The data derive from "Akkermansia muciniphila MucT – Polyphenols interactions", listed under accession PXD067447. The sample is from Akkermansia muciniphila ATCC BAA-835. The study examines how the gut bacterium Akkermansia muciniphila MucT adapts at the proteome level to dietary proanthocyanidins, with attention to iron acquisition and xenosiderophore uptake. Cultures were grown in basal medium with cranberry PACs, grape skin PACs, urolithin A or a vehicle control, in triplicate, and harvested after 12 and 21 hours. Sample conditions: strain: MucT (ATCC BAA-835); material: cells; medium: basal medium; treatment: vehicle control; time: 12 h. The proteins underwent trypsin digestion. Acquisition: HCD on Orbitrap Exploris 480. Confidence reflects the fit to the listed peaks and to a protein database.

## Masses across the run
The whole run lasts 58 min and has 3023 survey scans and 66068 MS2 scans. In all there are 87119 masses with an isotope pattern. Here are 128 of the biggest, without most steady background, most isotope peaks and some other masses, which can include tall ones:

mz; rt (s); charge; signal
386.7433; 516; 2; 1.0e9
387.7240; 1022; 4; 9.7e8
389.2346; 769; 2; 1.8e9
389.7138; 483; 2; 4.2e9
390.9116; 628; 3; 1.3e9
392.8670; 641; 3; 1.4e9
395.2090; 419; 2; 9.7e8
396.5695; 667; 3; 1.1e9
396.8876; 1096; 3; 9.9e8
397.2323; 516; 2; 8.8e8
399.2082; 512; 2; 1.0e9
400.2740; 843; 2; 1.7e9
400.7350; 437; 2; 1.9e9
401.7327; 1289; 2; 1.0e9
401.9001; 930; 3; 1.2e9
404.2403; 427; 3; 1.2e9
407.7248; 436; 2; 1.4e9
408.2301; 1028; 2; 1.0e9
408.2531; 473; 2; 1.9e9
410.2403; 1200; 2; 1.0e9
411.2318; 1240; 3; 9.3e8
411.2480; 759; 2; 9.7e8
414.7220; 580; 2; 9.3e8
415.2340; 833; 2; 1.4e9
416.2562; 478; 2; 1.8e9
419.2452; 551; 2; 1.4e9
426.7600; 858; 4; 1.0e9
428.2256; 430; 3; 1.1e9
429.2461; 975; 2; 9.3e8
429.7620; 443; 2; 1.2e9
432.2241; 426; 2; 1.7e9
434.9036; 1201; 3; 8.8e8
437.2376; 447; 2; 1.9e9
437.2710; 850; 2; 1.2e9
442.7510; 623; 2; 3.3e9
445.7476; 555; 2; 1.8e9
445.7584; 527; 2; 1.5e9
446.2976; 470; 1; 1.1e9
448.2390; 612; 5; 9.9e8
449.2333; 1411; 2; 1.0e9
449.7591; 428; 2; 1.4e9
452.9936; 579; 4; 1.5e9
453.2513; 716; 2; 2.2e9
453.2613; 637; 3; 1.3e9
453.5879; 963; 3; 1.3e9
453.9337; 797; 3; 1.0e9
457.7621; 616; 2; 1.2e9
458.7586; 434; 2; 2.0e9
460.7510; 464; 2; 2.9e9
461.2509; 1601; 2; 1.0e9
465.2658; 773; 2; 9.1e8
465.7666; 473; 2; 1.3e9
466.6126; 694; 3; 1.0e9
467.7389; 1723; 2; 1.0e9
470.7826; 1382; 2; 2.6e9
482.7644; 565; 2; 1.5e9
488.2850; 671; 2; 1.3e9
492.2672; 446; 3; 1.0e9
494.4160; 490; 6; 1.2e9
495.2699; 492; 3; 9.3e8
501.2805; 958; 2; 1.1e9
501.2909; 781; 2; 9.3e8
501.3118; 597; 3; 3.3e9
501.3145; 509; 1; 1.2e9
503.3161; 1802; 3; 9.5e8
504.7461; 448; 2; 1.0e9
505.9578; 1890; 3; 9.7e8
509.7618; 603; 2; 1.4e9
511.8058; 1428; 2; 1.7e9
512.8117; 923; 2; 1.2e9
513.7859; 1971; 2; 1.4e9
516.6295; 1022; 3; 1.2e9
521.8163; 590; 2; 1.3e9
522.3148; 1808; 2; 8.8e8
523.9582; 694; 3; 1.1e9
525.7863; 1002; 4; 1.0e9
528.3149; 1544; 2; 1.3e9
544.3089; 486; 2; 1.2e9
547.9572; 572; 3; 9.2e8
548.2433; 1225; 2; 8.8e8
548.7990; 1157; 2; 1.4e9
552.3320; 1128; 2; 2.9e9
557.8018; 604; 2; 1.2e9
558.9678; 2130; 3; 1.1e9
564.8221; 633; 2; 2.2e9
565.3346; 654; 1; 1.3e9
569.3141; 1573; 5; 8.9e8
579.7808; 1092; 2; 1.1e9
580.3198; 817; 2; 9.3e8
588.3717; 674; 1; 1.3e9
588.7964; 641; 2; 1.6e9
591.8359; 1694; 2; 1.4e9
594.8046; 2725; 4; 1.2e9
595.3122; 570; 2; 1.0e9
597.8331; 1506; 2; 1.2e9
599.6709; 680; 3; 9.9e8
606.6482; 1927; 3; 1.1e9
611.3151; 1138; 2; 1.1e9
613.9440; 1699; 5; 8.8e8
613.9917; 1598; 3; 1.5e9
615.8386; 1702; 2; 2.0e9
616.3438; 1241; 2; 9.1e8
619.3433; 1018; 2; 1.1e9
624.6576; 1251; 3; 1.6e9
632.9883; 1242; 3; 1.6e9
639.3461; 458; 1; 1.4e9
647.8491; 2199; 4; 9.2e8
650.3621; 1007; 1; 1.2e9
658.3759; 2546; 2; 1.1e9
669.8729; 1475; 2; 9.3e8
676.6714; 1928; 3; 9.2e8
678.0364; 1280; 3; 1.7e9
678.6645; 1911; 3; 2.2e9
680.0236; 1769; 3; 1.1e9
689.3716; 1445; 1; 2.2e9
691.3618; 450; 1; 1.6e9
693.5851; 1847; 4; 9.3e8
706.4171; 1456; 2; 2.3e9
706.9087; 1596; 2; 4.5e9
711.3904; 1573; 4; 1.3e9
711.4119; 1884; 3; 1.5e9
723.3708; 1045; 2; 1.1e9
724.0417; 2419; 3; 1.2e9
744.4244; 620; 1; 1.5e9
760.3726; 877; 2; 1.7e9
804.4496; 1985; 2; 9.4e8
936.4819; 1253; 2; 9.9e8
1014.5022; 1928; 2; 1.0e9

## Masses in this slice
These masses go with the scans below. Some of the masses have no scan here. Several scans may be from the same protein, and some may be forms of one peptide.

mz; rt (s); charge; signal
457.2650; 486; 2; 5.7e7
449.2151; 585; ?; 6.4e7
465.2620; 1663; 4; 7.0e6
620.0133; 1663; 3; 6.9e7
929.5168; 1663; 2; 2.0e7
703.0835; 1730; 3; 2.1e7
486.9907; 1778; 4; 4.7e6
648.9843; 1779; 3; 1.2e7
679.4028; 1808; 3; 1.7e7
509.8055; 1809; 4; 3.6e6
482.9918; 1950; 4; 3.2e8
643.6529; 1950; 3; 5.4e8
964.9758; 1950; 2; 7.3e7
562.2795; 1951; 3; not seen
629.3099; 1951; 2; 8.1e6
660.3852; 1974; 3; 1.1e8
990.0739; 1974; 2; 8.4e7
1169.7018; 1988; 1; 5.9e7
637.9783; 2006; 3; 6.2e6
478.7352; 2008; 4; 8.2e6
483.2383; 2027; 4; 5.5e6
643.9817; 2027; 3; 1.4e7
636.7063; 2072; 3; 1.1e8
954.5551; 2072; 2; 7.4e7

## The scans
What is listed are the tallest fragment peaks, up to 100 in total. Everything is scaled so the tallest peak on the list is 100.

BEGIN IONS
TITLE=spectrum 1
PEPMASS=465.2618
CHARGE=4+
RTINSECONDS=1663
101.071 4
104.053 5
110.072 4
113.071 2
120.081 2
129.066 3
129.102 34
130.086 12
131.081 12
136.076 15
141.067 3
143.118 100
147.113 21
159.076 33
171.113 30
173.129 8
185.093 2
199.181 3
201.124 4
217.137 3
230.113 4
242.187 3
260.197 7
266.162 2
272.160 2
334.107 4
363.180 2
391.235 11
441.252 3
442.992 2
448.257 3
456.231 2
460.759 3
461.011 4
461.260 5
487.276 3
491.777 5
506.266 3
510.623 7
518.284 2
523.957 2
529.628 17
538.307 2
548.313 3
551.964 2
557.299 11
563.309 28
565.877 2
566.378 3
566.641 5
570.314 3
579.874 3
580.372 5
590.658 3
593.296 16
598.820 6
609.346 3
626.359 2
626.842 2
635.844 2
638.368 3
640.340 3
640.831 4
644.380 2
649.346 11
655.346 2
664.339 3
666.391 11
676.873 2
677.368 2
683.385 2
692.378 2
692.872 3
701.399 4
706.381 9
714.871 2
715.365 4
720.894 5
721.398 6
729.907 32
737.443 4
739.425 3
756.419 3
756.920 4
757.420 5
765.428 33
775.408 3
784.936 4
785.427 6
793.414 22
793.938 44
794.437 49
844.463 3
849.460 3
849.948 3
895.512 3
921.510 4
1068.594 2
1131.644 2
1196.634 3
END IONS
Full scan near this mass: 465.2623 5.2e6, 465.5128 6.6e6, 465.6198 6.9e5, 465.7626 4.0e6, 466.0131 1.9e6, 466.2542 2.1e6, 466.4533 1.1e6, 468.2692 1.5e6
Annotation:
mz,ion
147.113,y1 +K
260.197,y2 +L
391.235,y3 +M
506.266,y4 +D
593.296,y5 +S
706.381,y6 +L
793.414,y7 +S
921.510,y8 +K
461.260,y8++
1131.644,y10 +PL
644.380,y11++ +R
701.399,y12++ +N
729.907,y13++ +G
765.428,y14++ +A
510.623,y14+++
793.938,y15++ +G
529.628,y15+++
844.463,y16++ +T
563.309,y16+++
171.113,b2 +AV
272.160,b3 +T
129.102,y1-H2O
130.086,y1-NH3
242.187,y2-H2O
775.408,y7-H2O
721.398,y13-NH3++
756.419,y14-H2O++
756.920,y14-NH3++
784.936,y15-H2O++
785.427,y15-NH3++
143.118,a2
460.759,parent-H2O++++
101.071,int(GA-CO)
129.066,int(GA)
131.081,int(TG-CO)
141.067,int(TG-H2O)
159.076,int(TG)
173.129,int(VT-CO)
201.124,int(VT)
230.113,int(TGA)
334.107,int(SDM)
104.053,Imm-M
461.011,parent-H2O++++ M+1
757.420,y14-NH3++ M+1
794.437,y15++ M+1
Top hit: AVTGAGNRPLKSLSDMLK
Reliability: confident, 99%
Source protein: DNA-directed RNA polymerase subunit beta' (rpoC, B2UQY1)

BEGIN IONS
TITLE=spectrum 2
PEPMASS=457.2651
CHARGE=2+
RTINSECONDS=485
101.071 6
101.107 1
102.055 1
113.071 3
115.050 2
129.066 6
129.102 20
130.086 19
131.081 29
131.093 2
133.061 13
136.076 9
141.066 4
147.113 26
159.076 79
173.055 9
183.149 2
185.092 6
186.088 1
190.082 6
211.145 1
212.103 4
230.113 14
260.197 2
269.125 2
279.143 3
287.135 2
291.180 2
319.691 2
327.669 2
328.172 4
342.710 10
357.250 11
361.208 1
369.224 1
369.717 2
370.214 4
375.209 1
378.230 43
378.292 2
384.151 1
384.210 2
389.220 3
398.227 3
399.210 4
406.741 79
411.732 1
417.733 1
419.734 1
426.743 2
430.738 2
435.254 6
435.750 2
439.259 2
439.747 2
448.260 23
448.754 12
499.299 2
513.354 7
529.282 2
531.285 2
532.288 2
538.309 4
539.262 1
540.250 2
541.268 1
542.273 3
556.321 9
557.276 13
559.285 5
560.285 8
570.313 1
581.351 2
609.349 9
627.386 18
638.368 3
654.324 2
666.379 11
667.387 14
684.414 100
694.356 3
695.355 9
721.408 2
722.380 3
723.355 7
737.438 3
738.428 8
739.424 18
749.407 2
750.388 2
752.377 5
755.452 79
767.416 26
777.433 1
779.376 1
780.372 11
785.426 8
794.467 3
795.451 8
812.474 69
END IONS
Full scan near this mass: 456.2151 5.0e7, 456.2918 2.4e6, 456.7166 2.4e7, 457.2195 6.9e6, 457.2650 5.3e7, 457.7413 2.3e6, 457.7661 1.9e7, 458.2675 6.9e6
Annotation:
mz,ion
147.113,y1 +K
260.197,y2 +L
357.250,y3 +P
513.354,y4 +R
684.414,y6 +GN
342.710,y6++
755.452,y7 +A
378.230,y7++
812.474,y8 +G
406.741,y8++
159.076,b2 +TG
230.113,b3 +A
287.135,b4 +G
557.276,b6 +NR
279.143,b6++
327.669,b7++ +P
767.416,b8 +L
384.210,b8++
129.102,y1-H2O
130.086,y1-NH3
667.387,y6-NH3
738.428,y7-NH3
369.717,y7-NH3++
795.451,y8-NH3
398.227,y8-NH3++
141.066,b2-H2O
212.103,b3-H2O
269.125,b4-H2O
384.151,b5-NH3
540.250,b6-NH3
749.407,b8-H2O
750.388,b8-NH3
375.209,b8-H2O++
131.081,a2
529.282,a6
739.424,a8
448.260,parent-H2O++
448.754,parent-NH3++
101.071,int(GA-CO)
129.066,int(GA)
183.149,int(PL-CO)
186.088,int(GAG)
211.145,int(PL)
328.172,int(GNR)
399.210,int(AGNR)
101.107,Imm-K
Top hit: TGAGNRPLK
Reliability: confident, 99%
Source protein: DNA-directed RNA polymerase subunit beta' (rpoC, B2UQY1)

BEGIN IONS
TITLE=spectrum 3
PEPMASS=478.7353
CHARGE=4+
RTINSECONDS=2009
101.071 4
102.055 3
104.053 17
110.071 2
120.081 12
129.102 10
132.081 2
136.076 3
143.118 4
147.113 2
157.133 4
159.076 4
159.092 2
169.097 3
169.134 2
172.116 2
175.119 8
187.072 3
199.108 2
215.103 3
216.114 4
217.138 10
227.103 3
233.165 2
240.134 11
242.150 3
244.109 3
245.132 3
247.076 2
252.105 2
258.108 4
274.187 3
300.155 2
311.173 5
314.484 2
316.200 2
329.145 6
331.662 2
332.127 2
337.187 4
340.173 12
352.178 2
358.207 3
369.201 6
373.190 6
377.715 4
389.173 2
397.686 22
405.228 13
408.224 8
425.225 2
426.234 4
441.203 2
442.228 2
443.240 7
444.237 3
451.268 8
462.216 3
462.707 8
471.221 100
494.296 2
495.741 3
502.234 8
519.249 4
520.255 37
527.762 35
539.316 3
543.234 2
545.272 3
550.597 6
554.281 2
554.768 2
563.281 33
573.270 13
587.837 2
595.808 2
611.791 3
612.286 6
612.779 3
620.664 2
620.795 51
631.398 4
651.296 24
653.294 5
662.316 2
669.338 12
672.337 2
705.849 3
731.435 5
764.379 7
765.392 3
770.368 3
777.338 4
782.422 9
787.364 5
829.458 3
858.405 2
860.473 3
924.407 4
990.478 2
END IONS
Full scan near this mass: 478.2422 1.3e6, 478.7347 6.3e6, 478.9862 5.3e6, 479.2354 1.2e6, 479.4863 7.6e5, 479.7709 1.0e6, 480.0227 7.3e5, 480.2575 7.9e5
Annotation:
mz,ion
175.119,y1 +R
369.201,y3 +HG
340.173,y6++ +N[Ammonia-loss]GR
397.686,y7++ +D
471.221,y8++ +F
314.484,y8+++
527.762,y9++ +L
352.178,y9+++
563.281,y10++ +A
620.795,y11++ +D
705.849,y13++ +AV
770.368,y14++ +E
245.132,b2 +ML
373.190,b3 +Q
502.234,b4 +E
573.270,b5 +A
672.337,b6 +V
787.364,b7 +D
858.405,b8 +A
662.316,y6-NH3
331.662,y6-NH3++
777.338,y7-NH3
389.173,y7-NH3++
924.407,y8-NH3
462.216,y8-H2O++
462.707,y8-NH3++
519.249,y9-NH3++
554.281,y10-H2O++
554.768,y10-NH3++
611.791,y11-H2O++
612.286,y11-NH3++
217.138,a2
545.272,a5
159.076,int(DA-CO)
187.072,int(DA)
215.103,int(VD)
242.150,int(LQ)
258.108,int(QE)
300.155,int(EAV)
329.145,int(QEA)
442.228,int(LQEA)
101.071,Imm-Q
102.055,Imm-E
104.053,Imm-M
110.071,Imm-H
120.081,Imm-F
Top hit: MLQEAVDALFDN[Ammonia-loss]GRHGR
Reliability: leaning, 70%
Source protein: DNA-directed RNA polymerase subunit beta' (rpoC, B2UQY1), if the peptide is right

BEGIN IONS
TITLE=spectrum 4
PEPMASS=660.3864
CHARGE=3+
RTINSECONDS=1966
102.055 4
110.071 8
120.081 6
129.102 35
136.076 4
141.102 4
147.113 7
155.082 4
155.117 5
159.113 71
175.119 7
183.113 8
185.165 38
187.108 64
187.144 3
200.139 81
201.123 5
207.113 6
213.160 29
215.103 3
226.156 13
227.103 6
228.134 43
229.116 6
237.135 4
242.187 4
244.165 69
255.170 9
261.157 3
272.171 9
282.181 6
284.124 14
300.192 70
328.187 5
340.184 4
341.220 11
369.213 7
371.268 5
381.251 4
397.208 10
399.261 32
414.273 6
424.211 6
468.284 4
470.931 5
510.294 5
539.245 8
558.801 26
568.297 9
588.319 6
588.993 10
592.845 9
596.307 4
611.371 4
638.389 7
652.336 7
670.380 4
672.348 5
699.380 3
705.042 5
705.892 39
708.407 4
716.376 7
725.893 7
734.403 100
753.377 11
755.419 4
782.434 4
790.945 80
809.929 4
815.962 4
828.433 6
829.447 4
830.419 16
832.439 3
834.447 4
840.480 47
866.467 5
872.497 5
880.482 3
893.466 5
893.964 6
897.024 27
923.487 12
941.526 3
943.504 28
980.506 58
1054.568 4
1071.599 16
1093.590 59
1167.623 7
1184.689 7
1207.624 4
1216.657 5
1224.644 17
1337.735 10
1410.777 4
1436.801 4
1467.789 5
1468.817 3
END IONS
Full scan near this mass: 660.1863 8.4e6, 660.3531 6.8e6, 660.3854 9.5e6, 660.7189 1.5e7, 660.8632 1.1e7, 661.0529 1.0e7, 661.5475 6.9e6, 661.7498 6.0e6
Annotation:
mz,ion
147.113,y1 +K
244.165,y2 +P
414.273,y4 +GL
588.319,y5 +C[Propionamide]
716.376,y6 +Q
830.419,y7 +N
943.504,y8 +L
1071.599,y9 +K
1184.689,y10 +L
592.845,y10++
1410.777,y12 +PE
705.892,y12++
1467.789,y13 +G
734.403,y13++
790.945,y14++ +I
840.480,y15++ +V
897.024,y16++ +I
187.108,b2 +SV
300.192,b3 +I
399.261,b4 +V
129.102,y1-H2O
226.156,y2-H2O
1054.568,y9-NH3
725.893,y13-NH3++
782.434,y14-NH3++
282.181,b3-H2O
381.251,b4-H2O
159.113,a2
371.268,a4
155.082,int(GP)
185.165,int(VI-CO)
200.139,int(LN-CO)
213.160,int(VI)
227.103,int(PE)
228.134,int(LN)
242.187,int(LK)
284.124,int(GPE)
340.184,int(PEL)
397.208,int(IGPE)
468.284,int(PELK)
102.055,Imm-E
Top hit: SVIVIGPELKLNQC[Propionamide]GLPK
Reliability: fairly confident, 90%
Source protein: DNA-directed RNA polymerase subunit beta' (rpoC, B2UQY1)

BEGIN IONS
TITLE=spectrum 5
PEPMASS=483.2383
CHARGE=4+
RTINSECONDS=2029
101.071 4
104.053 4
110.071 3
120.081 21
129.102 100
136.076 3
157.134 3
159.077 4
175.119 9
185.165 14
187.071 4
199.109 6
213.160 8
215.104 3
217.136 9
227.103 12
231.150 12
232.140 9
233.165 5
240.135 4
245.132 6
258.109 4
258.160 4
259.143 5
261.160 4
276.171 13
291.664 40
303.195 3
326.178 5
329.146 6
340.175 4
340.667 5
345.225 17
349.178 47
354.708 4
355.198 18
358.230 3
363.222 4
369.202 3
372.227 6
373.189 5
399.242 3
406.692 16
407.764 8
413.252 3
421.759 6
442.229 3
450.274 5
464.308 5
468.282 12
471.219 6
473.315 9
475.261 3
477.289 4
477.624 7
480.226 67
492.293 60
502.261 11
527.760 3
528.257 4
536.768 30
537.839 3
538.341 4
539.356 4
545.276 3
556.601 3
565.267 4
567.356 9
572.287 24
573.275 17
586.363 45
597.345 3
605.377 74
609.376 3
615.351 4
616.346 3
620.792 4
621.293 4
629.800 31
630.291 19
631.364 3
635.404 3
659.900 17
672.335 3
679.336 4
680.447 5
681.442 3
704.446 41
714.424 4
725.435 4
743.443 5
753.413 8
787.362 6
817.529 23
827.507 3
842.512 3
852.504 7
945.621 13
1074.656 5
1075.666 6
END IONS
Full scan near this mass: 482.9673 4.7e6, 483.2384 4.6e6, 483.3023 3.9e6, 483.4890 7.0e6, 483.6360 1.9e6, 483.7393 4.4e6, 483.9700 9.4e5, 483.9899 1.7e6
Annotation:
mz,ion
175.119,y1 +R
232.140,y2 +G
369.202,y3 +H
291.664,y5++ +GR
349.178,y6++ +N[Deamidated]
406.692,y7++ +D
480.226,y8++ +F
536.768,y9++ +L
572.287,y10++ +A
629.800,y11++ +D
679.336,y12++ +V
245.132,b2 +ML
373.189,b3 +Q
573.275,b5 +EA
672.335,b6 +V
787.362,b7 +D
340.667,y6-NH3++
471.219,y8-H2O++
527.760,y9-H2O++
528.257,y9-NH3++
620.792,y11-H2O++
621.293,y11-NH3++
217.136,a2
545.276,a5
329.146,int(QEA)
442.229,int(LQEA)
101.071,Imm-Q
104.053,Imm-M
110.071,Imm-H
120.081,Imm-F
Top hit: MLQEAVDALFDN[Deamidated]GRHGR
Reliability: confident, 99%
Source protein: DNA-directed RNA polymerase subunit beta' (rpoC, B2UQY1)

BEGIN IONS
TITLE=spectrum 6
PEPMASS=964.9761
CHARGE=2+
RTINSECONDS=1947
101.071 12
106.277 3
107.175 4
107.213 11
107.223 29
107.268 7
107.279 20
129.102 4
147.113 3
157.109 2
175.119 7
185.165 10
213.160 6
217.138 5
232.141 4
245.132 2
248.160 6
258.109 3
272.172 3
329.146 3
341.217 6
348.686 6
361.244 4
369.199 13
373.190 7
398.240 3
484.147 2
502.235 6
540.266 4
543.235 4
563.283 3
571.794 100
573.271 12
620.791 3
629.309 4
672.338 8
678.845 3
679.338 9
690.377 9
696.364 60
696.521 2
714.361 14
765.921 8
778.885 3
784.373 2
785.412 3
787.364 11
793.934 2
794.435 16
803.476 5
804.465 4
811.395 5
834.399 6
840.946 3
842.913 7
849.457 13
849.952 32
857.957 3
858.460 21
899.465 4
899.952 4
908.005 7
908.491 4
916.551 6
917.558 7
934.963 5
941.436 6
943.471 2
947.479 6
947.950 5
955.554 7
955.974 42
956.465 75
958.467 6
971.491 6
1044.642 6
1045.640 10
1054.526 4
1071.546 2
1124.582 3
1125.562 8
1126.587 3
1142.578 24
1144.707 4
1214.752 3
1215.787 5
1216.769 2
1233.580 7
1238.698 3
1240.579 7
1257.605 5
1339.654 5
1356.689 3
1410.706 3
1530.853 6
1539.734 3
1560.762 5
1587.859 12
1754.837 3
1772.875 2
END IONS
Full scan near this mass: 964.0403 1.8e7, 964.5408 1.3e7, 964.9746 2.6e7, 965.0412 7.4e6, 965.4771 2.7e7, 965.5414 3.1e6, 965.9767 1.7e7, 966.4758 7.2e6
Against scan 5, the neutral mass is about 0.99 Da lighter. The peaks in common include scan 5's b2, b3, b5, b6, b7, y1, y2 and y3. Shifted by that mass, divided by the ion's charge: that scan's y10++ to 571.794, y11++ to 629.309, y12++ to 678.845.
Annotation:
mz,ion
175.119,y1 +R
232.141,y2 +G
369.199,y3 +H
696.364,y6 +NGR
811.395,y7 +D
958.467,y8 +F
1071.546,y9 +L
1142.578,y10 +A
571.794,y10++
1257.605,y11 +D
629.309,y11++
1356.689,y12 +V
678.845,y12++
714.361,y13++ +A
778.885,y14++ +E
842.913,y15++ +Q
899.465,y16++ +L
245.132,b2 +ML
373.190,b3 +Q
502.235,b4 +E
573.271,b5 +A
672.338,b6 +V
787.364,b7 +D
971.491,b9 +AL
1233.580,b11 +FD
1560.762,b14 +NGR
1754.837,b16 +HG
157.109,y1-H2O
679.338,y6-NH3
941.436,y8-NH3
1054.526,y9-NH3
1124.582,y10-H2O
1125.562,y10-NH3
563.283,y10-NH3++
1240.579,y11-NH3
620.791,y11-NH3++
1339.654,y12-NH3
1410.706,y13-NH3
1539.734,y14-NH3
834.399,y15-NH3++
217.138,a2
955.974,parent-H2O++
956.465,parent-NH3++
258.109,int(QE)
329.146,int(QEA)
101.071,Imm-Q
Top hit: MLQEAVDALFDNGRHGR
Reliability: confident, 99%
Source protein: DNA-directed RNA polymerase subunit beta' (rpoC, B2UQY1)
Likely interfering peptide: LVQGPCDAVKLLGNGTLTK (2+), giving y1 147.113, b2 213.160, y2 248.160, b3 341.217, y3 361.244, b4 398.240, y7 690.377, y9 916.551, y10 1044.642, y12 1214.752

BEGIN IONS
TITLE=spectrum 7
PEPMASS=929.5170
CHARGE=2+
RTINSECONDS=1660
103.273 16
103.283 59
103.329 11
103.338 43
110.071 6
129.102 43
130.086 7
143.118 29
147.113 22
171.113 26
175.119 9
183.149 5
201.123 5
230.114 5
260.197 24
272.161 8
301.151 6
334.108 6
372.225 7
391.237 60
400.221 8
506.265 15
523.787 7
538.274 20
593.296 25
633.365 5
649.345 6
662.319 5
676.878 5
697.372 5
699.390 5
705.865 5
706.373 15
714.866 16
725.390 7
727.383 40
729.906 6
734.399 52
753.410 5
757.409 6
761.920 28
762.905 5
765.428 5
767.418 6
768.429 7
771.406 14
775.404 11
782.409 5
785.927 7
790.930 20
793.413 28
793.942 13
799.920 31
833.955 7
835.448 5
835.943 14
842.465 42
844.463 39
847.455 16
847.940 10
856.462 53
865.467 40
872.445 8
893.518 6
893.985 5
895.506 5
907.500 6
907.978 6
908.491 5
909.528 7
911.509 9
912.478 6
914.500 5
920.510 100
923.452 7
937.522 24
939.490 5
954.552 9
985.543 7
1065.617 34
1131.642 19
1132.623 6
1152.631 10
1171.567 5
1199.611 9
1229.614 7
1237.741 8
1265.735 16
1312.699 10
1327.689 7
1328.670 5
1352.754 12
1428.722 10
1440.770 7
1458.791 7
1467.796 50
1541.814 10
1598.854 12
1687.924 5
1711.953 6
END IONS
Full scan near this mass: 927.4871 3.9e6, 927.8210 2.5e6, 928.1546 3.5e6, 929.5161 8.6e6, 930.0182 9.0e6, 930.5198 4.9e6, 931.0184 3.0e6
The same neutral mass as scan 1, in a different charge state and at about the same time. Recurring here: scan 1's y5, y6, y7, y10, y13++, y14++, y15++ and y16++.
Annotation:
mz,ion
147.113,y1 +K
260.197,y2 +L
391.237,y3 +M
506.265,y4 +D
593.296,y5 +S
706.373,y6 +L
793.413,y7 +S
1131.642,y10 +PLK
729.906,y13++ +GNR
765.428,y14++ +A
793.942,y15++ +G
1687.924,y16 +T
844.463,y16++
893.985,y17++ +V
171.113,b2 +AV
272.161,b3 +T
400.221,b5 +GA
727.383,b8 +GNR
937.522,b10 +PL
1065.617,b11 +K
1265.735,b13 +SL
633.365,b13++
1352.754,b14 +S
676.878,b14++
1467.796,b15 +D
734.399,b15++
799.920,b16++ +M
856.462,b17++ +L
129.102,y1-H2O
130.086,y1-NH3
775.404,y7-H2O
835.448,y16-H2O++
835.943,y16-NH3++
725.390,b15-H2O++
847.455,b17-H2O++
847.940,b17-NH3++
143.118,a2
372.225,a5
699.390,a8
909.528,a10
1237.741,a13
920.510,parent-H2O++
201.123,int(VT)
230.114,int(TGA)
334.108,int(SDM)
Top hit: AVTGAGNRPLKSLSDMLK
Reliability: confident, 99%
Source protein: DNA-directed RNA polymerase subunit beta' (rpoC, B2UQY1)

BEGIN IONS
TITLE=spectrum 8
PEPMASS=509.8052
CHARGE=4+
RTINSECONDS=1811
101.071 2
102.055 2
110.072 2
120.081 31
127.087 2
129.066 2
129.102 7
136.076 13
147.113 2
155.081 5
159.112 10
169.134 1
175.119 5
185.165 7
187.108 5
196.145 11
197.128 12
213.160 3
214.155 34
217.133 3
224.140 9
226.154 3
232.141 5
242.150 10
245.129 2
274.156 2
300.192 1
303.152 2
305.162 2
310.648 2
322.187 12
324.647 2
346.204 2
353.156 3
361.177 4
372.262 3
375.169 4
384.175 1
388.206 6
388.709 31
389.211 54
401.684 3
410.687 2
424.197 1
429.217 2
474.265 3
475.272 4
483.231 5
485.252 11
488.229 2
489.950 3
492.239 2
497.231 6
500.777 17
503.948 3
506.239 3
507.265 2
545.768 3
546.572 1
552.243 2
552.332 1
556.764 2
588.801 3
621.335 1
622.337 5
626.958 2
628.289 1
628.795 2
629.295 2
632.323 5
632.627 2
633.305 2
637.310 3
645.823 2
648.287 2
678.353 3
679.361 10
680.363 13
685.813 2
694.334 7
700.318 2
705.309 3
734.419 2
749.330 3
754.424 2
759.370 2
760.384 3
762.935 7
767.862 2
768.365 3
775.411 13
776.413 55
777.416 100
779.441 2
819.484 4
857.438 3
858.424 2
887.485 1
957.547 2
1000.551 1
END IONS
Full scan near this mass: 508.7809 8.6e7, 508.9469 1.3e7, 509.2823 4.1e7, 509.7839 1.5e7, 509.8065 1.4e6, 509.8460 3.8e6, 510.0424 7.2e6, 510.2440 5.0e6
Against scan 4, the neutral mass is about 57.05 Da heavier. The peaks in common include that scan's b2, b3 and y1. Moved by the same mass, divided by the ion's charge: that scan's y7 to 887.485 (y8 here), y8 to 1000.551 (y9 here), y12++ to 734.419 (y13++ here), y13++ to 762.935 (y14++ here), y14++ to 819.484 (y15++ here).
Annotation:
mz,ion
147.113,y1 +K
372.262,y3 +PK
887.485,y8
1000.551,y9 +L
500.777,y9++
734.419,y13++
489.950,y13+++
762.935,y14++ +G
819.484,y15++ +I
187.108,b2 +SV
300.192,b3 +I
129.102,y1-H2O
754.424,y14-NH3++
159.112,a2
101.071,Imm-Q
102.055,Imm-E
Top hit: SVIVIGPELKLNQCGLPKK
Reliability: fairly confident, 90%
Source protein: DNA-directed RNA polymerase subunit beta' (rpoC, B2UQY1)
Likely interfering peptide: QLPGFLEGR (2+), giving y1 175.119, y2 232.141, b2 242.150, y4 474.265, y5 621.335, y6 678.353, y7 775.411

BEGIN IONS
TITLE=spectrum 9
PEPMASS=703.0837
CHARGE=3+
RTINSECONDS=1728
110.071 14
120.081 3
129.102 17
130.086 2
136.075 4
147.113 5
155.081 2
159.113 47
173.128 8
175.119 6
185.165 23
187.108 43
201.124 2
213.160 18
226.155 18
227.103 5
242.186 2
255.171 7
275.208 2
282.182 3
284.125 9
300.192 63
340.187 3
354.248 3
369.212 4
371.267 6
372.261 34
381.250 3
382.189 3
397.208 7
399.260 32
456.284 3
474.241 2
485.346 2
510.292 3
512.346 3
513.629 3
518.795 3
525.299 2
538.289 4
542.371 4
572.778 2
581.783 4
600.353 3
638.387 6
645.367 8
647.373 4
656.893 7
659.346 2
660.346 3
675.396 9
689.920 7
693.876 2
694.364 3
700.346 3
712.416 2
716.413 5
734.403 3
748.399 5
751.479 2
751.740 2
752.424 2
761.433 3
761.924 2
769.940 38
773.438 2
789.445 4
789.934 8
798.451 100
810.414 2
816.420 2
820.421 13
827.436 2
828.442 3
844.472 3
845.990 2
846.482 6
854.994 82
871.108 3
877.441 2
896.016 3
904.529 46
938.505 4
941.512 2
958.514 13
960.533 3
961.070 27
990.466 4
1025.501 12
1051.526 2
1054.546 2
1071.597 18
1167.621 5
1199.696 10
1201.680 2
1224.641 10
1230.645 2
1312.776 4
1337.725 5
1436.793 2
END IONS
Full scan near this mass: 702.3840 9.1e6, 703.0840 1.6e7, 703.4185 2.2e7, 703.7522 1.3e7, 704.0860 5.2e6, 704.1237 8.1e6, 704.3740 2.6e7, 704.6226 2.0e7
Compared with scan 8, this peptide measures about 71.04 Da heavier. Recurring here: scan 8's b2, b3, y1 and y3. Shifted by that mass, divided by the ion's charge: scan 8's y8 to 958.514, y9 to 1071.597, y13++ to 769.940, y14++ to 798.451, y15++ to 854.994.
Annotation:
mz,ion
147.113,y1 +K
275.208,y2 +K
372.261,y3 +P
485.346,y4 +L
542.371,y5 +G
716.413,y6 +C[Propionamide]
844.472,y7 +Q
958.514,y8 +N
1071.597,y9 +L
1199.696,y10 +K
600.353,y10++
1312.776,y11 +L
656.893,y11++
769.940,y13++ +PE
798.451,y14++ +G
854.994,y15++ +I
904.529,y16++ +V
961.070,y17++ +I
187.108,b2 +SV
300.192,b3 +I
399.260,b4 +V
512.346,b5 +I
129.102,y1-H2O
130.086,y1-NH3
354.248,y3-H2O
712.416,y12-H2O++
761.433,y13-NH3++
789.445,y14-H2O++
789.934,y14-NH3++
845.990,y15-H2O++
846.482,y15-NH3++
896.016,y16-NH3++
282.182,b3-H2O
381.250,b4-H2O
159.113,a2
371.267,a4
155.081,int(GP)
185.165,int(VI-CO)
213.160,int(VI)
226.155,int(PK)
227.103,int(PE)
242.186,int(LK)
284.125,int(GPE)
340.187,int(PEL)
397.208,int(IGPE)
Top hit: SVIVIGPELKLNQC[Propionamide]GLPKK
Reliability: leaning, 75%
Source protein: DNA-directed RNA polymerase subunit beta' (rpoC, B2UQY1), if the peptide is right

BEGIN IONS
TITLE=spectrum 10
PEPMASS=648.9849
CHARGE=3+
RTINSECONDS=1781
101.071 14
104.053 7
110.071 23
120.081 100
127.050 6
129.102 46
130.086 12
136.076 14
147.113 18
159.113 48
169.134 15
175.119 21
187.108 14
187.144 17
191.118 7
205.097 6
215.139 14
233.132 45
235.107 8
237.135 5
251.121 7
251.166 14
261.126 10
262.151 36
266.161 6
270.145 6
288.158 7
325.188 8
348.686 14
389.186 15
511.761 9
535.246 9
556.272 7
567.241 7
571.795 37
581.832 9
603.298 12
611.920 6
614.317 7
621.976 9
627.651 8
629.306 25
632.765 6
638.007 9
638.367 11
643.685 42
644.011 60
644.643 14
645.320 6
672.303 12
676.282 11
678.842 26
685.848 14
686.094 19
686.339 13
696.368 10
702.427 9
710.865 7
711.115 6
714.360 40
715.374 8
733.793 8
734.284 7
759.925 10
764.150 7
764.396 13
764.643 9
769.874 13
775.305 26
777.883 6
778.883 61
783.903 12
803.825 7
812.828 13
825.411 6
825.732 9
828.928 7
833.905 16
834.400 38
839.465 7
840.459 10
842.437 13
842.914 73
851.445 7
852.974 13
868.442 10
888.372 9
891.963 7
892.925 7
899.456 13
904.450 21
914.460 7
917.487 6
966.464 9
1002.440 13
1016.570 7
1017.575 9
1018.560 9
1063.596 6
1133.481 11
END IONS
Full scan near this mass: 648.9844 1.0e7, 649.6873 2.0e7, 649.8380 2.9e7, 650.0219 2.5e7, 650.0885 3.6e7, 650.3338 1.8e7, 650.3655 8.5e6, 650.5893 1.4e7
Relative to scan 6, this peptide measures about 16.00 Da heavier. The peaks in common include scan 6's y6, y10++, y11++, y12++, y13++, y14++, y15++ and y16++. Moved by the same mass: scan 6's b2 to 261.126, b3 to 389.186.
Annotation:
mz,ion
175.119,y1 +R
696.368,y6
348.686,y6++
571.795,y10++
629.306,y11++ +D
678.842,y12++ +V
714.360,y13++ +A
778.883,y14++ +E
842.914,y15++ +Q
899.456,y16++ +L
261.126,b2 +M[Oxidation]L
389.186,b3 +Q
769.874,y14-H2O++
833.905,y15-H2O++
834.400,y15-NH3++
325.188,b3-CH4SO
233.132,a2
627.651,parent-CH4SO+++
101.071,Imm-Q
104.053,Imm-M
110.071,Imm-H
120.081,Imm-F
Top hit: M[Oxidation]LQEAVDALFDNGRHGR
Reliability: confident, 99%
Source protein: DNA-directed RNA polymerase subunit beta' (rpoC, B2UQY1)
Likely interfering peptide: GDFGTDSMMNICHASDSR (3+), giving y2 262.151, y5 535.246, y6 672.303, y9 1002.440, y10 1133.481

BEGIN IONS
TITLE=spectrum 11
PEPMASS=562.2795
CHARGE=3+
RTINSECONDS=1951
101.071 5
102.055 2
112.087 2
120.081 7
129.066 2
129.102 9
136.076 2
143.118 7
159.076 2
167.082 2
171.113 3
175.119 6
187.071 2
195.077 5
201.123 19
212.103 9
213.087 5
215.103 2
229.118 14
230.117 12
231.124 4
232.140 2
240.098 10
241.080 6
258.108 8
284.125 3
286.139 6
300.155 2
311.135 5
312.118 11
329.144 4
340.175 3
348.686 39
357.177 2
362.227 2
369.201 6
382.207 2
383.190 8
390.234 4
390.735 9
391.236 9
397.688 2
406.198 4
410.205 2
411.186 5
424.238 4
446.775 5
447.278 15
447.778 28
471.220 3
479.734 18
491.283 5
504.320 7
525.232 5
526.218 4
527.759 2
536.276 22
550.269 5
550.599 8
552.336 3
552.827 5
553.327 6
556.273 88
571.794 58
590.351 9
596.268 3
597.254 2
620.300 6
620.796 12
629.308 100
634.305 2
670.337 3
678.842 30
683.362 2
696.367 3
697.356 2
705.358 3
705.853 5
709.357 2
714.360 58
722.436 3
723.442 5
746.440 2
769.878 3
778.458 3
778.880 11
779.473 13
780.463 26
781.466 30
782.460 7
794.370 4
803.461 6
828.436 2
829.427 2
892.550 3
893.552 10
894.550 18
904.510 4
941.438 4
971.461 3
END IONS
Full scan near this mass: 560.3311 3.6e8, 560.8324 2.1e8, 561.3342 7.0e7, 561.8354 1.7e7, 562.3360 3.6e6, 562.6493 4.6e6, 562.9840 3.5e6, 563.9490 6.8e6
Relative to scan 6, this peptide measures about 244.12 Da lighter. Shared peaks include scan 6's y2, y3, y6, y10++, y11++, y12++, y13++ and y14++. Shifted by that mass: that scan's b4 to 258.108 (b2 here), b5 to 329.144 (b3 here).
Annotation:
mz,ion
175.119,y1 +R
232.140,y2 +G
369.201,y3 +H
696.367,y6 +NGR
348.686,y6++
406.198,y7++ +D
479.734,y8++ +F
536.276,y9++ +L
571.794,y10++ +A
629.308,y11++ +D
678.842,y12++ +V
714.360,y13++ +A
778.880,y14++ +E
258.108,b2 +QE
329.144,b3 +A
340.175,y6-NH3++
794.370,y7-NH3
397.688,y7-NH3++
941.438,y8-NH3
471.220,y8-NH3++
527.759,y9-NH3++
620.300,y11-H2O++
620.796,y11-NH3++
705.358,y13-H2O++
705.853,y13-NH3++
769.878,y14-H2O++
240.098,b2-H2O
241.080,b2-NH3
311.135,b3-H2O
312.118,b3-NH3
410.205,b4-H2O
411.186,b4-NH3
525.232,b5-H2O
526.218,b5-NH3
596.268,b6-H2O
597.254,b6-NH3
709.357,b7-H2O
101.071,a1
556.273,parent-H2O+++
143.118,int(AV-CO)
159.076,int(DA-CO)
171.113,int(AV)
187.071,int(DA)
215.103,int(VD)
286.139,int(AVD)
300.155,int(EAV)
357.177,int(AVDA)
102.055,Imm-E
112.087,Imm-R-NH3
120.081,Imm-F
Top hit: QEAVDALFDNGRHGR
Reliability: confident, 99%
Source protein: DNA-directed RNA polymerase subunit beta' (rpoC, B2UQY1)

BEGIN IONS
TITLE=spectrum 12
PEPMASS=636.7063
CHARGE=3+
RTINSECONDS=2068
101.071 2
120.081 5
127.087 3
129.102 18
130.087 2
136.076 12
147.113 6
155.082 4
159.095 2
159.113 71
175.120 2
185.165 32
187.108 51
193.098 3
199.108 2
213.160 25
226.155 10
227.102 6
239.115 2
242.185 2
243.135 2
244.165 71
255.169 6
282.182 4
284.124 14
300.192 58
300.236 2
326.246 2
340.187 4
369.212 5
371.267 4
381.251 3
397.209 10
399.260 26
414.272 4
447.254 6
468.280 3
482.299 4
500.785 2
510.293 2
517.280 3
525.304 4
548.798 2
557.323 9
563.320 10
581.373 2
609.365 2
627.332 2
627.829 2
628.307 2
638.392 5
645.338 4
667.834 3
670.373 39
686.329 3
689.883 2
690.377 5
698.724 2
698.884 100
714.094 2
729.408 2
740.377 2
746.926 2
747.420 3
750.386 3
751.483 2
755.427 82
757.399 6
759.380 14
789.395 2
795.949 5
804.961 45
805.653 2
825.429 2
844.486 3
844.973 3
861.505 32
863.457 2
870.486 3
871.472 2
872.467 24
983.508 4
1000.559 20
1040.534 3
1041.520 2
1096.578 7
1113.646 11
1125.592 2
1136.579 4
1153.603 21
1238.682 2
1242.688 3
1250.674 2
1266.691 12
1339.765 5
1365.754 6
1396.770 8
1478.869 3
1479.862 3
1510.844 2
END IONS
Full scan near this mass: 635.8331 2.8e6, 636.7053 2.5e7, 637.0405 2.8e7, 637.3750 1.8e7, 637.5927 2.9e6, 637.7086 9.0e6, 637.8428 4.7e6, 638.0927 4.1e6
Compared with scan 4, this peptide measures about 71.04 Da lighter. Shared peaks include that scan's b2, b3, b4, y1, y2 and y4. Shifted by that mass: scan 4's y5 to 517.280, y6 to 645.338, y7 to 759.380, y8 to 872.467, y9 to 1000.559.
Annotation:
mz,ion
147.113,y1 +K
244.165,y2 +P
414.272,y4 +GL
517.280,y5 +C
645.338,y6 +Q
759.380,y7 +N
872.467,y8 +L
1000.559,y9 +K
500.785,y9++
1113.646,y10 +L
557.323,y10++
1242.688,y11 +E
670.373,y12++ +P
1396.770,y13 +G
698.884,y13++
755.427,y14++ +I
804.961,y15++ +V
861.505,y16++ +I
187.108,b2 +SV
300.192,b3 +I
399.260,b4 +V
129.102,y1-H2O
130.087,y1-NH3
226.155,y2-H2O
628.307,y6-NH3
689.883,y13-H2O++
690.377,y13-NH3++
795.949,y15-H2O++
282.182,b3-H2O
381.251,b4-H2O
159.113,a2
371.267,a4
127.087,int(GP-CO)
155.082,int(GP)
185.165,int(VI-CO)
199.108,int(PE-CO)
213.160,int(VI)
227.102,int(PE)
242.185,int(LK)
243.135,int(EL)
284.124,int(GPE)
326.246,int(IVI)
340.187,int(PEL)
397.209,int(IGPE)
468.280,int(PELK)
101.071,Imm-Q
Top hit: SVIVIGPELKLNQCGLPK
Reliability: confident, 99%
Source protein: DNA-directed RNA polymerase subunit beta' (rpoC, B2UQY1)

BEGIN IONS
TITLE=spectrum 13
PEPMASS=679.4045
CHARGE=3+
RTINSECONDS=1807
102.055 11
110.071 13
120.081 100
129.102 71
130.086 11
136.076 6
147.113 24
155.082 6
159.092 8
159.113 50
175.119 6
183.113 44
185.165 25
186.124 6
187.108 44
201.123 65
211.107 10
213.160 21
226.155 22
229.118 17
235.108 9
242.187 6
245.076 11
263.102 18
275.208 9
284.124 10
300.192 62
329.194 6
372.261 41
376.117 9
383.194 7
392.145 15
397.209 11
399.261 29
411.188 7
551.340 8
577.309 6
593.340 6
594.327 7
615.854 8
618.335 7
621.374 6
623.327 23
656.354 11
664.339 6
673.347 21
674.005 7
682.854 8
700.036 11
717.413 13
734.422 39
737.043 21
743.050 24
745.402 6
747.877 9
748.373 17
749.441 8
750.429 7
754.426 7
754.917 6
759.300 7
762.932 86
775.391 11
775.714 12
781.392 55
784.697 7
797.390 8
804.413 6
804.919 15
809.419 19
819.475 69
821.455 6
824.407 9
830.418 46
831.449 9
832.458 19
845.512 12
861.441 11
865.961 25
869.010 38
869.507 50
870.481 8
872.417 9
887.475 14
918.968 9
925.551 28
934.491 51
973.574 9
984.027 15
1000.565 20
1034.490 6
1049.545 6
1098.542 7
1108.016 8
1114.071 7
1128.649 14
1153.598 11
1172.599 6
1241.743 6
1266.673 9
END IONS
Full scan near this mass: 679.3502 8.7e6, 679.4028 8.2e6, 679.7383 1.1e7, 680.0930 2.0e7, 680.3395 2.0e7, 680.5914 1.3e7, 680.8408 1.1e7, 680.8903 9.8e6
The same neutral mass as scan 8, in a different charge state and at about the same time. The peaks in common include scan 8's b3, y1, y3, y8, y9, y13++, y14++ and y15++.
Annotation:
mz,ion
147.113,y1 +K
275.208,y2 +K
372.261,y3 +P
887.475,y8
1000.565,y9 +L
1128.649,y10 +K
1241.743,y11 +L
621.374,y11++
734.422,y13++ +PE
762.932,y14++ +G
819.475,y15++ +I
869.010,y16++ +V
925.551,y17++ +I
187.108,b2 +SV
300.192,b3 +I
399.261,b4 +V
129.102,y1-H2O
130.086,y1-NH3
754.426,y14-NH3++
159.113,a2
284.124,int(GPE)
397.209,int(IGPE)
102.055,Imm-E
869.507,y16++ M+1
Top hit: SVIVIGPELKLNQCGLPKK
Reliability: confident, 99%
Source protein: DNA-directed RNA polymerase subunit beta' (rpoC, B2UQY1)

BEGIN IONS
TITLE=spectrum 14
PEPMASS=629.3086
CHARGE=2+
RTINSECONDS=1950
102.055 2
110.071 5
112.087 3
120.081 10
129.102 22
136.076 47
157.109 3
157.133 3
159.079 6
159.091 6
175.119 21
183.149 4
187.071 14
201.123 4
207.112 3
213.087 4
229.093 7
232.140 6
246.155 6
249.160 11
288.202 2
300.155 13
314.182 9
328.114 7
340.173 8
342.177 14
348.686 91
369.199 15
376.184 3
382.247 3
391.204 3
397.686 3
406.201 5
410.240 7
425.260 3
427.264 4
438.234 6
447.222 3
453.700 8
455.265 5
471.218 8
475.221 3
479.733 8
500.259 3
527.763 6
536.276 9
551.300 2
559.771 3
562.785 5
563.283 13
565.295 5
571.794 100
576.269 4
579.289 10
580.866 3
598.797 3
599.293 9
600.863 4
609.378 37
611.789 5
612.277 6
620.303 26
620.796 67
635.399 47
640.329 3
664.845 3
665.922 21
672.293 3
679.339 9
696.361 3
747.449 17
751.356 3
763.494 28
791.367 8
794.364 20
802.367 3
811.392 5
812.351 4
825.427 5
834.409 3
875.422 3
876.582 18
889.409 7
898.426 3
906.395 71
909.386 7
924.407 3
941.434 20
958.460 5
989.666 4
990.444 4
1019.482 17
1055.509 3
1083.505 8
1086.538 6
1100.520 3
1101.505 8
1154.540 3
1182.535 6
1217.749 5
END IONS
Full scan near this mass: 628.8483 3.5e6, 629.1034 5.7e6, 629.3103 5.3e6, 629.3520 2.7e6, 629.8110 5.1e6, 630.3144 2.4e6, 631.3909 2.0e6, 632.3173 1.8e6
Compared with scan 11, the neutral mass is about 427.21 Da lighter. Recurring here: scan 11's y2, y3, y6, y6++, y7++, y8++, y9++ and y10++.
Annotation:
mz,ion
175.119,y1 +R
232.140,y2 +G
369.199,y3 +H
696.361,y6 +NGR
348.686,y6++
811.392,y7 +D
406.201,y7++
958.460,y8 +F
479.733,y8++
536.276,y9++ +L
571.794,y10++ +A
187.071,b2 +DA
300.155,b3 +L
447.222,b4 +F
889.409,b8
1083.505,b10 +HG
157.109,y1-H2O
565.295,y5-NH3
679.339,y6-NH3
340.173,y6-NH3++
794.364,y7-NH3
397.686,y7-NH3++
941.434,y8-NH3
471.218,y8-NH3++
527.763,y9-NH3++
562.785,y10-H2O++
563.283,y10-NH3++
159.079,a2
620.303,parent-H2O++
620.796,parent-NH3++
376.184,int(LFD)
110.071,Imm-H
112.087,Imm-R-NH3
120.081,Imm-F
Top hit: DALFDNGRHGR
Reliability: confident, 99%
Source protein: DNA-directed RNA polymerase subunit beta' (rpoC, B2UQY1)

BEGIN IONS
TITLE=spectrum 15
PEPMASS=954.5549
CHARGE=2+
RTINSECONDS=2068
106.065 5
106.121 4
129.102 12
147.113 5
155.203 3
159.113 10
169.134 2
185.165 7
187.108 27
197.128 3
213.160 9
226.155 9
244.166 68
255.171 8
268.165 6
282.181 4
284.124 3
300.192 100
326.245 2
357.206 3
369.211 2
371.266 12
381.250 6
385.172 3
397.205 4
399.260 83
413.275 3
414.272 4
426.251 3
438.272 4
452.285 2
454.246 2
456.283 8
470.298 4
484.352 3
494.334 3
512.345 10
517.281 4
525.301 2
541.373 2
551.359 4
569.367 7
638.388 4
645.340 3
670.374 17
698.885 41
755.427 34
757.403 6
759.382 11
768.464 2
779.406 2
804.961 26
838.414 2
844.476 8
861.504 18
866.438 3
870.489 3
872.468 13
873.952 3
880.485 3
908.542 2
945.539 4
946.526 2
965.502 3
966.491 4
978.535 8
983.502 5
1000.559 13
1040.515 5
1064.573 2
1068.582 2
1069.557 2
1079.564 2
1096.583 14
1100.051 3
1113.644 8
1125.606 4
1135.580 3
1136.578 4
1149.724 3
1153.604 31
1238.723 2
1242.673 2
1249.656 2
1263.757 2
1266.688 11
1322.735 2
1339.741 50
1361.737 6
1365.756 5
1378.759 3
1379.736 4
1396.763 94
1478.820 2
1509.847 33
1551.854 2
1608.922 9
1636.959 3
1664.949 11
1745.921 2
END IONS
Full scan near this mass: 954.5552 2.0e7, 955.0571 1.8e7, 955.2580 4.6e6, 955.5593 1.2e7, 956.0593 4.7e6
Same neutral mass as scan 12, in a different charge state and at about the same time. Recurring here: that scan's y9, y10, y12++, y13, y13++, y14++, y15++ and y16++.
Annotation:
mz,ion
147.113,y1 +K
244.166,y2 +P
414.272,y4 +GL
517.281,y5 +C
645.340,y6 +Q
759.382,y7 +N
872.468,y8 +L
1000.559,y9 +K
1113.644,y10 +L
1339.741,y12 +PE
670.374,y12++
1396.763,y13 +G
698.885,y13++
1509.847,y14 +I
755.427,y14++
1608.922,y15 +V
804.961,y15++
861.504,y16++ +I
187.108,b2 +SV
300.192,b3 +I
399.260,b4 +V
512.345,b5 +I
569.367,b6 +G
908.542,b9 +PEL
1149.724,b11 +KL
1263.757,b12 +N
1551.854,b15 +QCG
1664.949,b16 +L
129.102,y1-H2O
226.155,y2-H2O
1378.759,y13-H2O
1379.736,y13-NH3
282.181,b3-H2O
381.250,b4-H2O
494.334,b5-H2O
551.359,b6-H2O
159.113,a2
371.266,a4
484.352,a5
541.373,a6
945.539,parent-H2O++
185.165,int(VI-CO)
213.160,int(VI)
268.165,int(IGP)
284.124,int(GPE)
326.245,int(IVI)
397.205,int(IGPE)
Top hit: SVIVIGPELKLNQCGLPK
Reliability: confident, 99%
Source protein: DNA-directed RNA polymerase subunit beta' (rpoC, B2UQY1)

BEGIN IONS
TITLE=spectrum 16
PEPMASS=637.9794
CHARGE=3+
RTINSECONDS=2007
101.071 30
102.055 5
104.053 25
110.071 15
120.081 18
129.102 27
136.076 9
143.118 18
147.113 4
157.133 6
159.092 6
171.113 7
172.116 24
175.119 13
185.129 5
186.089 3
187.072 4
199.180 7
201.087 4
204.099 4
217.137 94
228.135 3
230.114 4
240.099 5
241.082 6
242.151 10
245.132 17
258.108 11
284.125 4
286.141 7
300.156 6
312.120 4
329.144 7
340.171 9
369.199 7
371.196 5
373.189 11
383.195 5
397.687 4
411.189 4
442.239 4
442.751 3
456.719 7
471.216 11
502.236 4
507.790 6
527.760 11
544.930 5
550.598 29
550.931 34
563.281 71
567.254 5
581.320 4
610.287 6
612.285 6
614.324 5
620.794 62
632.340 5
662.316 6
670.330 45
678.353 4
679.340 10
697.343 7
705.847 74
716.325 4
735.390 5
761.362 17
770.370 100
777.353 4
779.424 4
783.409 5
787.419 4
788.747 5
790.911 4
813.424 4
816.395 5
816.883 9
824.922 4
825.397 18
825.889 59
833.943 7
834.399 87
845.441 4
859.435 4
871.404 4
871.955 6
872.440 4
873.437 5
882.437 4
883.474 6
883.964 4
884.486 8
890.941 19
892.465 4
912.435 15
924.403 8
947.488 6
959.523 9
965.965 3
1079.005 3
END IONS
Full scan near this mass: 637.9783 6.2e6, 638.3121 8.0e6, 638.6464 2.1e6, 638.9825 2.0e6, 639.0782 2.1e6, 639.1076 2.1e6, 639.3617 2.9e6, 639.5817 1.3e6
Compared with scan 6, the neutral mass is about 17.02 Da lighter. Recurring here: scan 6's b2, b3, b4, y1 and y3. Moved by the same mass, divided by the ion's charge: scan 6's y6 to 679.340, y10++ to 563.281, y11++ to 620.794, y12++ to 670.330, y13++ to 705.847.
Annotation:
mz,ion
175.119,y1 +R
369.199,y3 +HG
679.340,y6 +N[Ammonia-loss]GR
340.171,y6++
397.687,y7++ +D
471.216,y8++ +F
527.760,y9++ +L
563.281,y10++ +A
620.794,y11++ +D
670.330,y12++ +V
705.847,y13++ +A
770.370,y14++ +E
834.399,y15++ +Q
890.941,y16++ +L
245.132,b2 +ML
373.189,b3 +Q
502.236,b4 +E
662.316,y6-NH3
924.403,y8-NH3
612.285,y11-NH3++
761.362,y14-H2O++
825.397,y15-H2O++
825.889,y15-NH3++
217.137,a2
143.118,int(AV-CO)
157.133,int(AL-CO)
171.113,int(AV)
185.129,int(AL)
187.072,int(DA)
201.087,int(EA)
230.114,int(QE-CO)
240.099,int(QE-H2O)
242.151,int(LQ)
258.108,int(QE)
286.141,int(AVD)
300.156,int(EAV)
329.144,int(QEA)
371.196,int(LQE)
101.071,Imm-Q
102.055,Imm-E
104.053,Imm-M
110.071,Imm-H
120.081,Imm-F
Top hit: MLQEAVDALFDN[Ammonia-loss]GRHGR
Reliability: leaning, 70%
Source protein: DNA-directed RNA polymerase subunit beta' (rpoC, B2UQY1), if the peptide is right

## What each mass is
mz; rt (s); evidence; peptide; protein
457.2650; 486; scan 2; TGAGNRPLK; rpoC
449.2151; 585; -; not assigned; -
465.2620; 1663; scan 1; AVTGAGNRPLKSLSDMLK; rpoC
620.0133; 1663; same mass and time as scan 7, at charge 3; AVTGAGNRPLKSLSDMLK; rpoC
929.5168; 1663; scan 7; AVTGAGNRPLKSLSDMLK; rpoC
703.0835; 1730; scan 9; SVIVIGPELKLNQC[Propionamide]GLPKK (uncertain); rpoC, if the peptide is right
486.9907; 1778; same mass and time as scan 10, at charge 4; M[Oxidation]LQEAVDALFDNGRHGR; rpoC
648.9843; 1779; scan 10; M[Oxidation]LQEAVDALFDNGRHGR; rpoC
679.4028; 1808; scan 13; SVIVIGPELKLNQCGLPKK; rpoC
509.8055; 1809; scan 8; SVIVIGPELKLNQCGLPKK; rpoC
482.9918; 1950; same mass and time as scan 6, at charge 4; MLQEAVDALFDNGRHGR; rpoC
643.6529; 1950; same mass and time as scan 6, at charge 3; MLQEAVDALFDNGRHGR; rpoC
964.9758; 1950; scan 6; MLQEAVDALFDNGRHGR; rpoC
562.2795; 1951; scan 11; QEAVDALFDNGRHGR; rpoC
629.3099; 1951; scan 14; DALFDNGRHGR; rpoC
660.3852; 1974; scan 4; SVIVIGPELKLNQC[Propionamide]GLPK; rpoC
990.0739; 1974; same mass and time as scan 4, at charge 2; SVIVIGPELKLNQC[Propionamide]GLPK; rpoC
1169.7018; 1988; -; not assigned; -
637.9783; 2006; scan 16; MLQEAVDALFDN[Ammonia-loss]GRHGR (uncertain); rpoC, if the peptide is right
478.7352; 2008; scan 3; MLQEAVDALFDN[Ammonia-loss]GRHGR (uncertain); rpoC, if the peptide is right
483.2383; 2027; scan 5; MLQEAVDALFDN[Deamidated]GRHGR; rpoC
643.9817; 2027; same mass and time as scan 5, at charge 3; MLQEAVDALFDN[Deamidated]GRHGR; rpoC
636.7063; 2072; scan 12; SVIVIGPELKLNQCGLPK; rpoC
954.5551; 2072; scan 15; SVIVIGPELKLNQCGLPK; rpoC

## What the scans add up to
- Scans 1, 2, 4, 5, 6, 7, 8, 10, 11, 12, 13, 14 and 15: 7 peptides of DNA-directed RNA polymerase subunit beta' (rpoC, B2UQY1). These scans cover residues 302-336 and 357-375 of its 1398 residues. Scans 3, 9 and 16 may belong here too.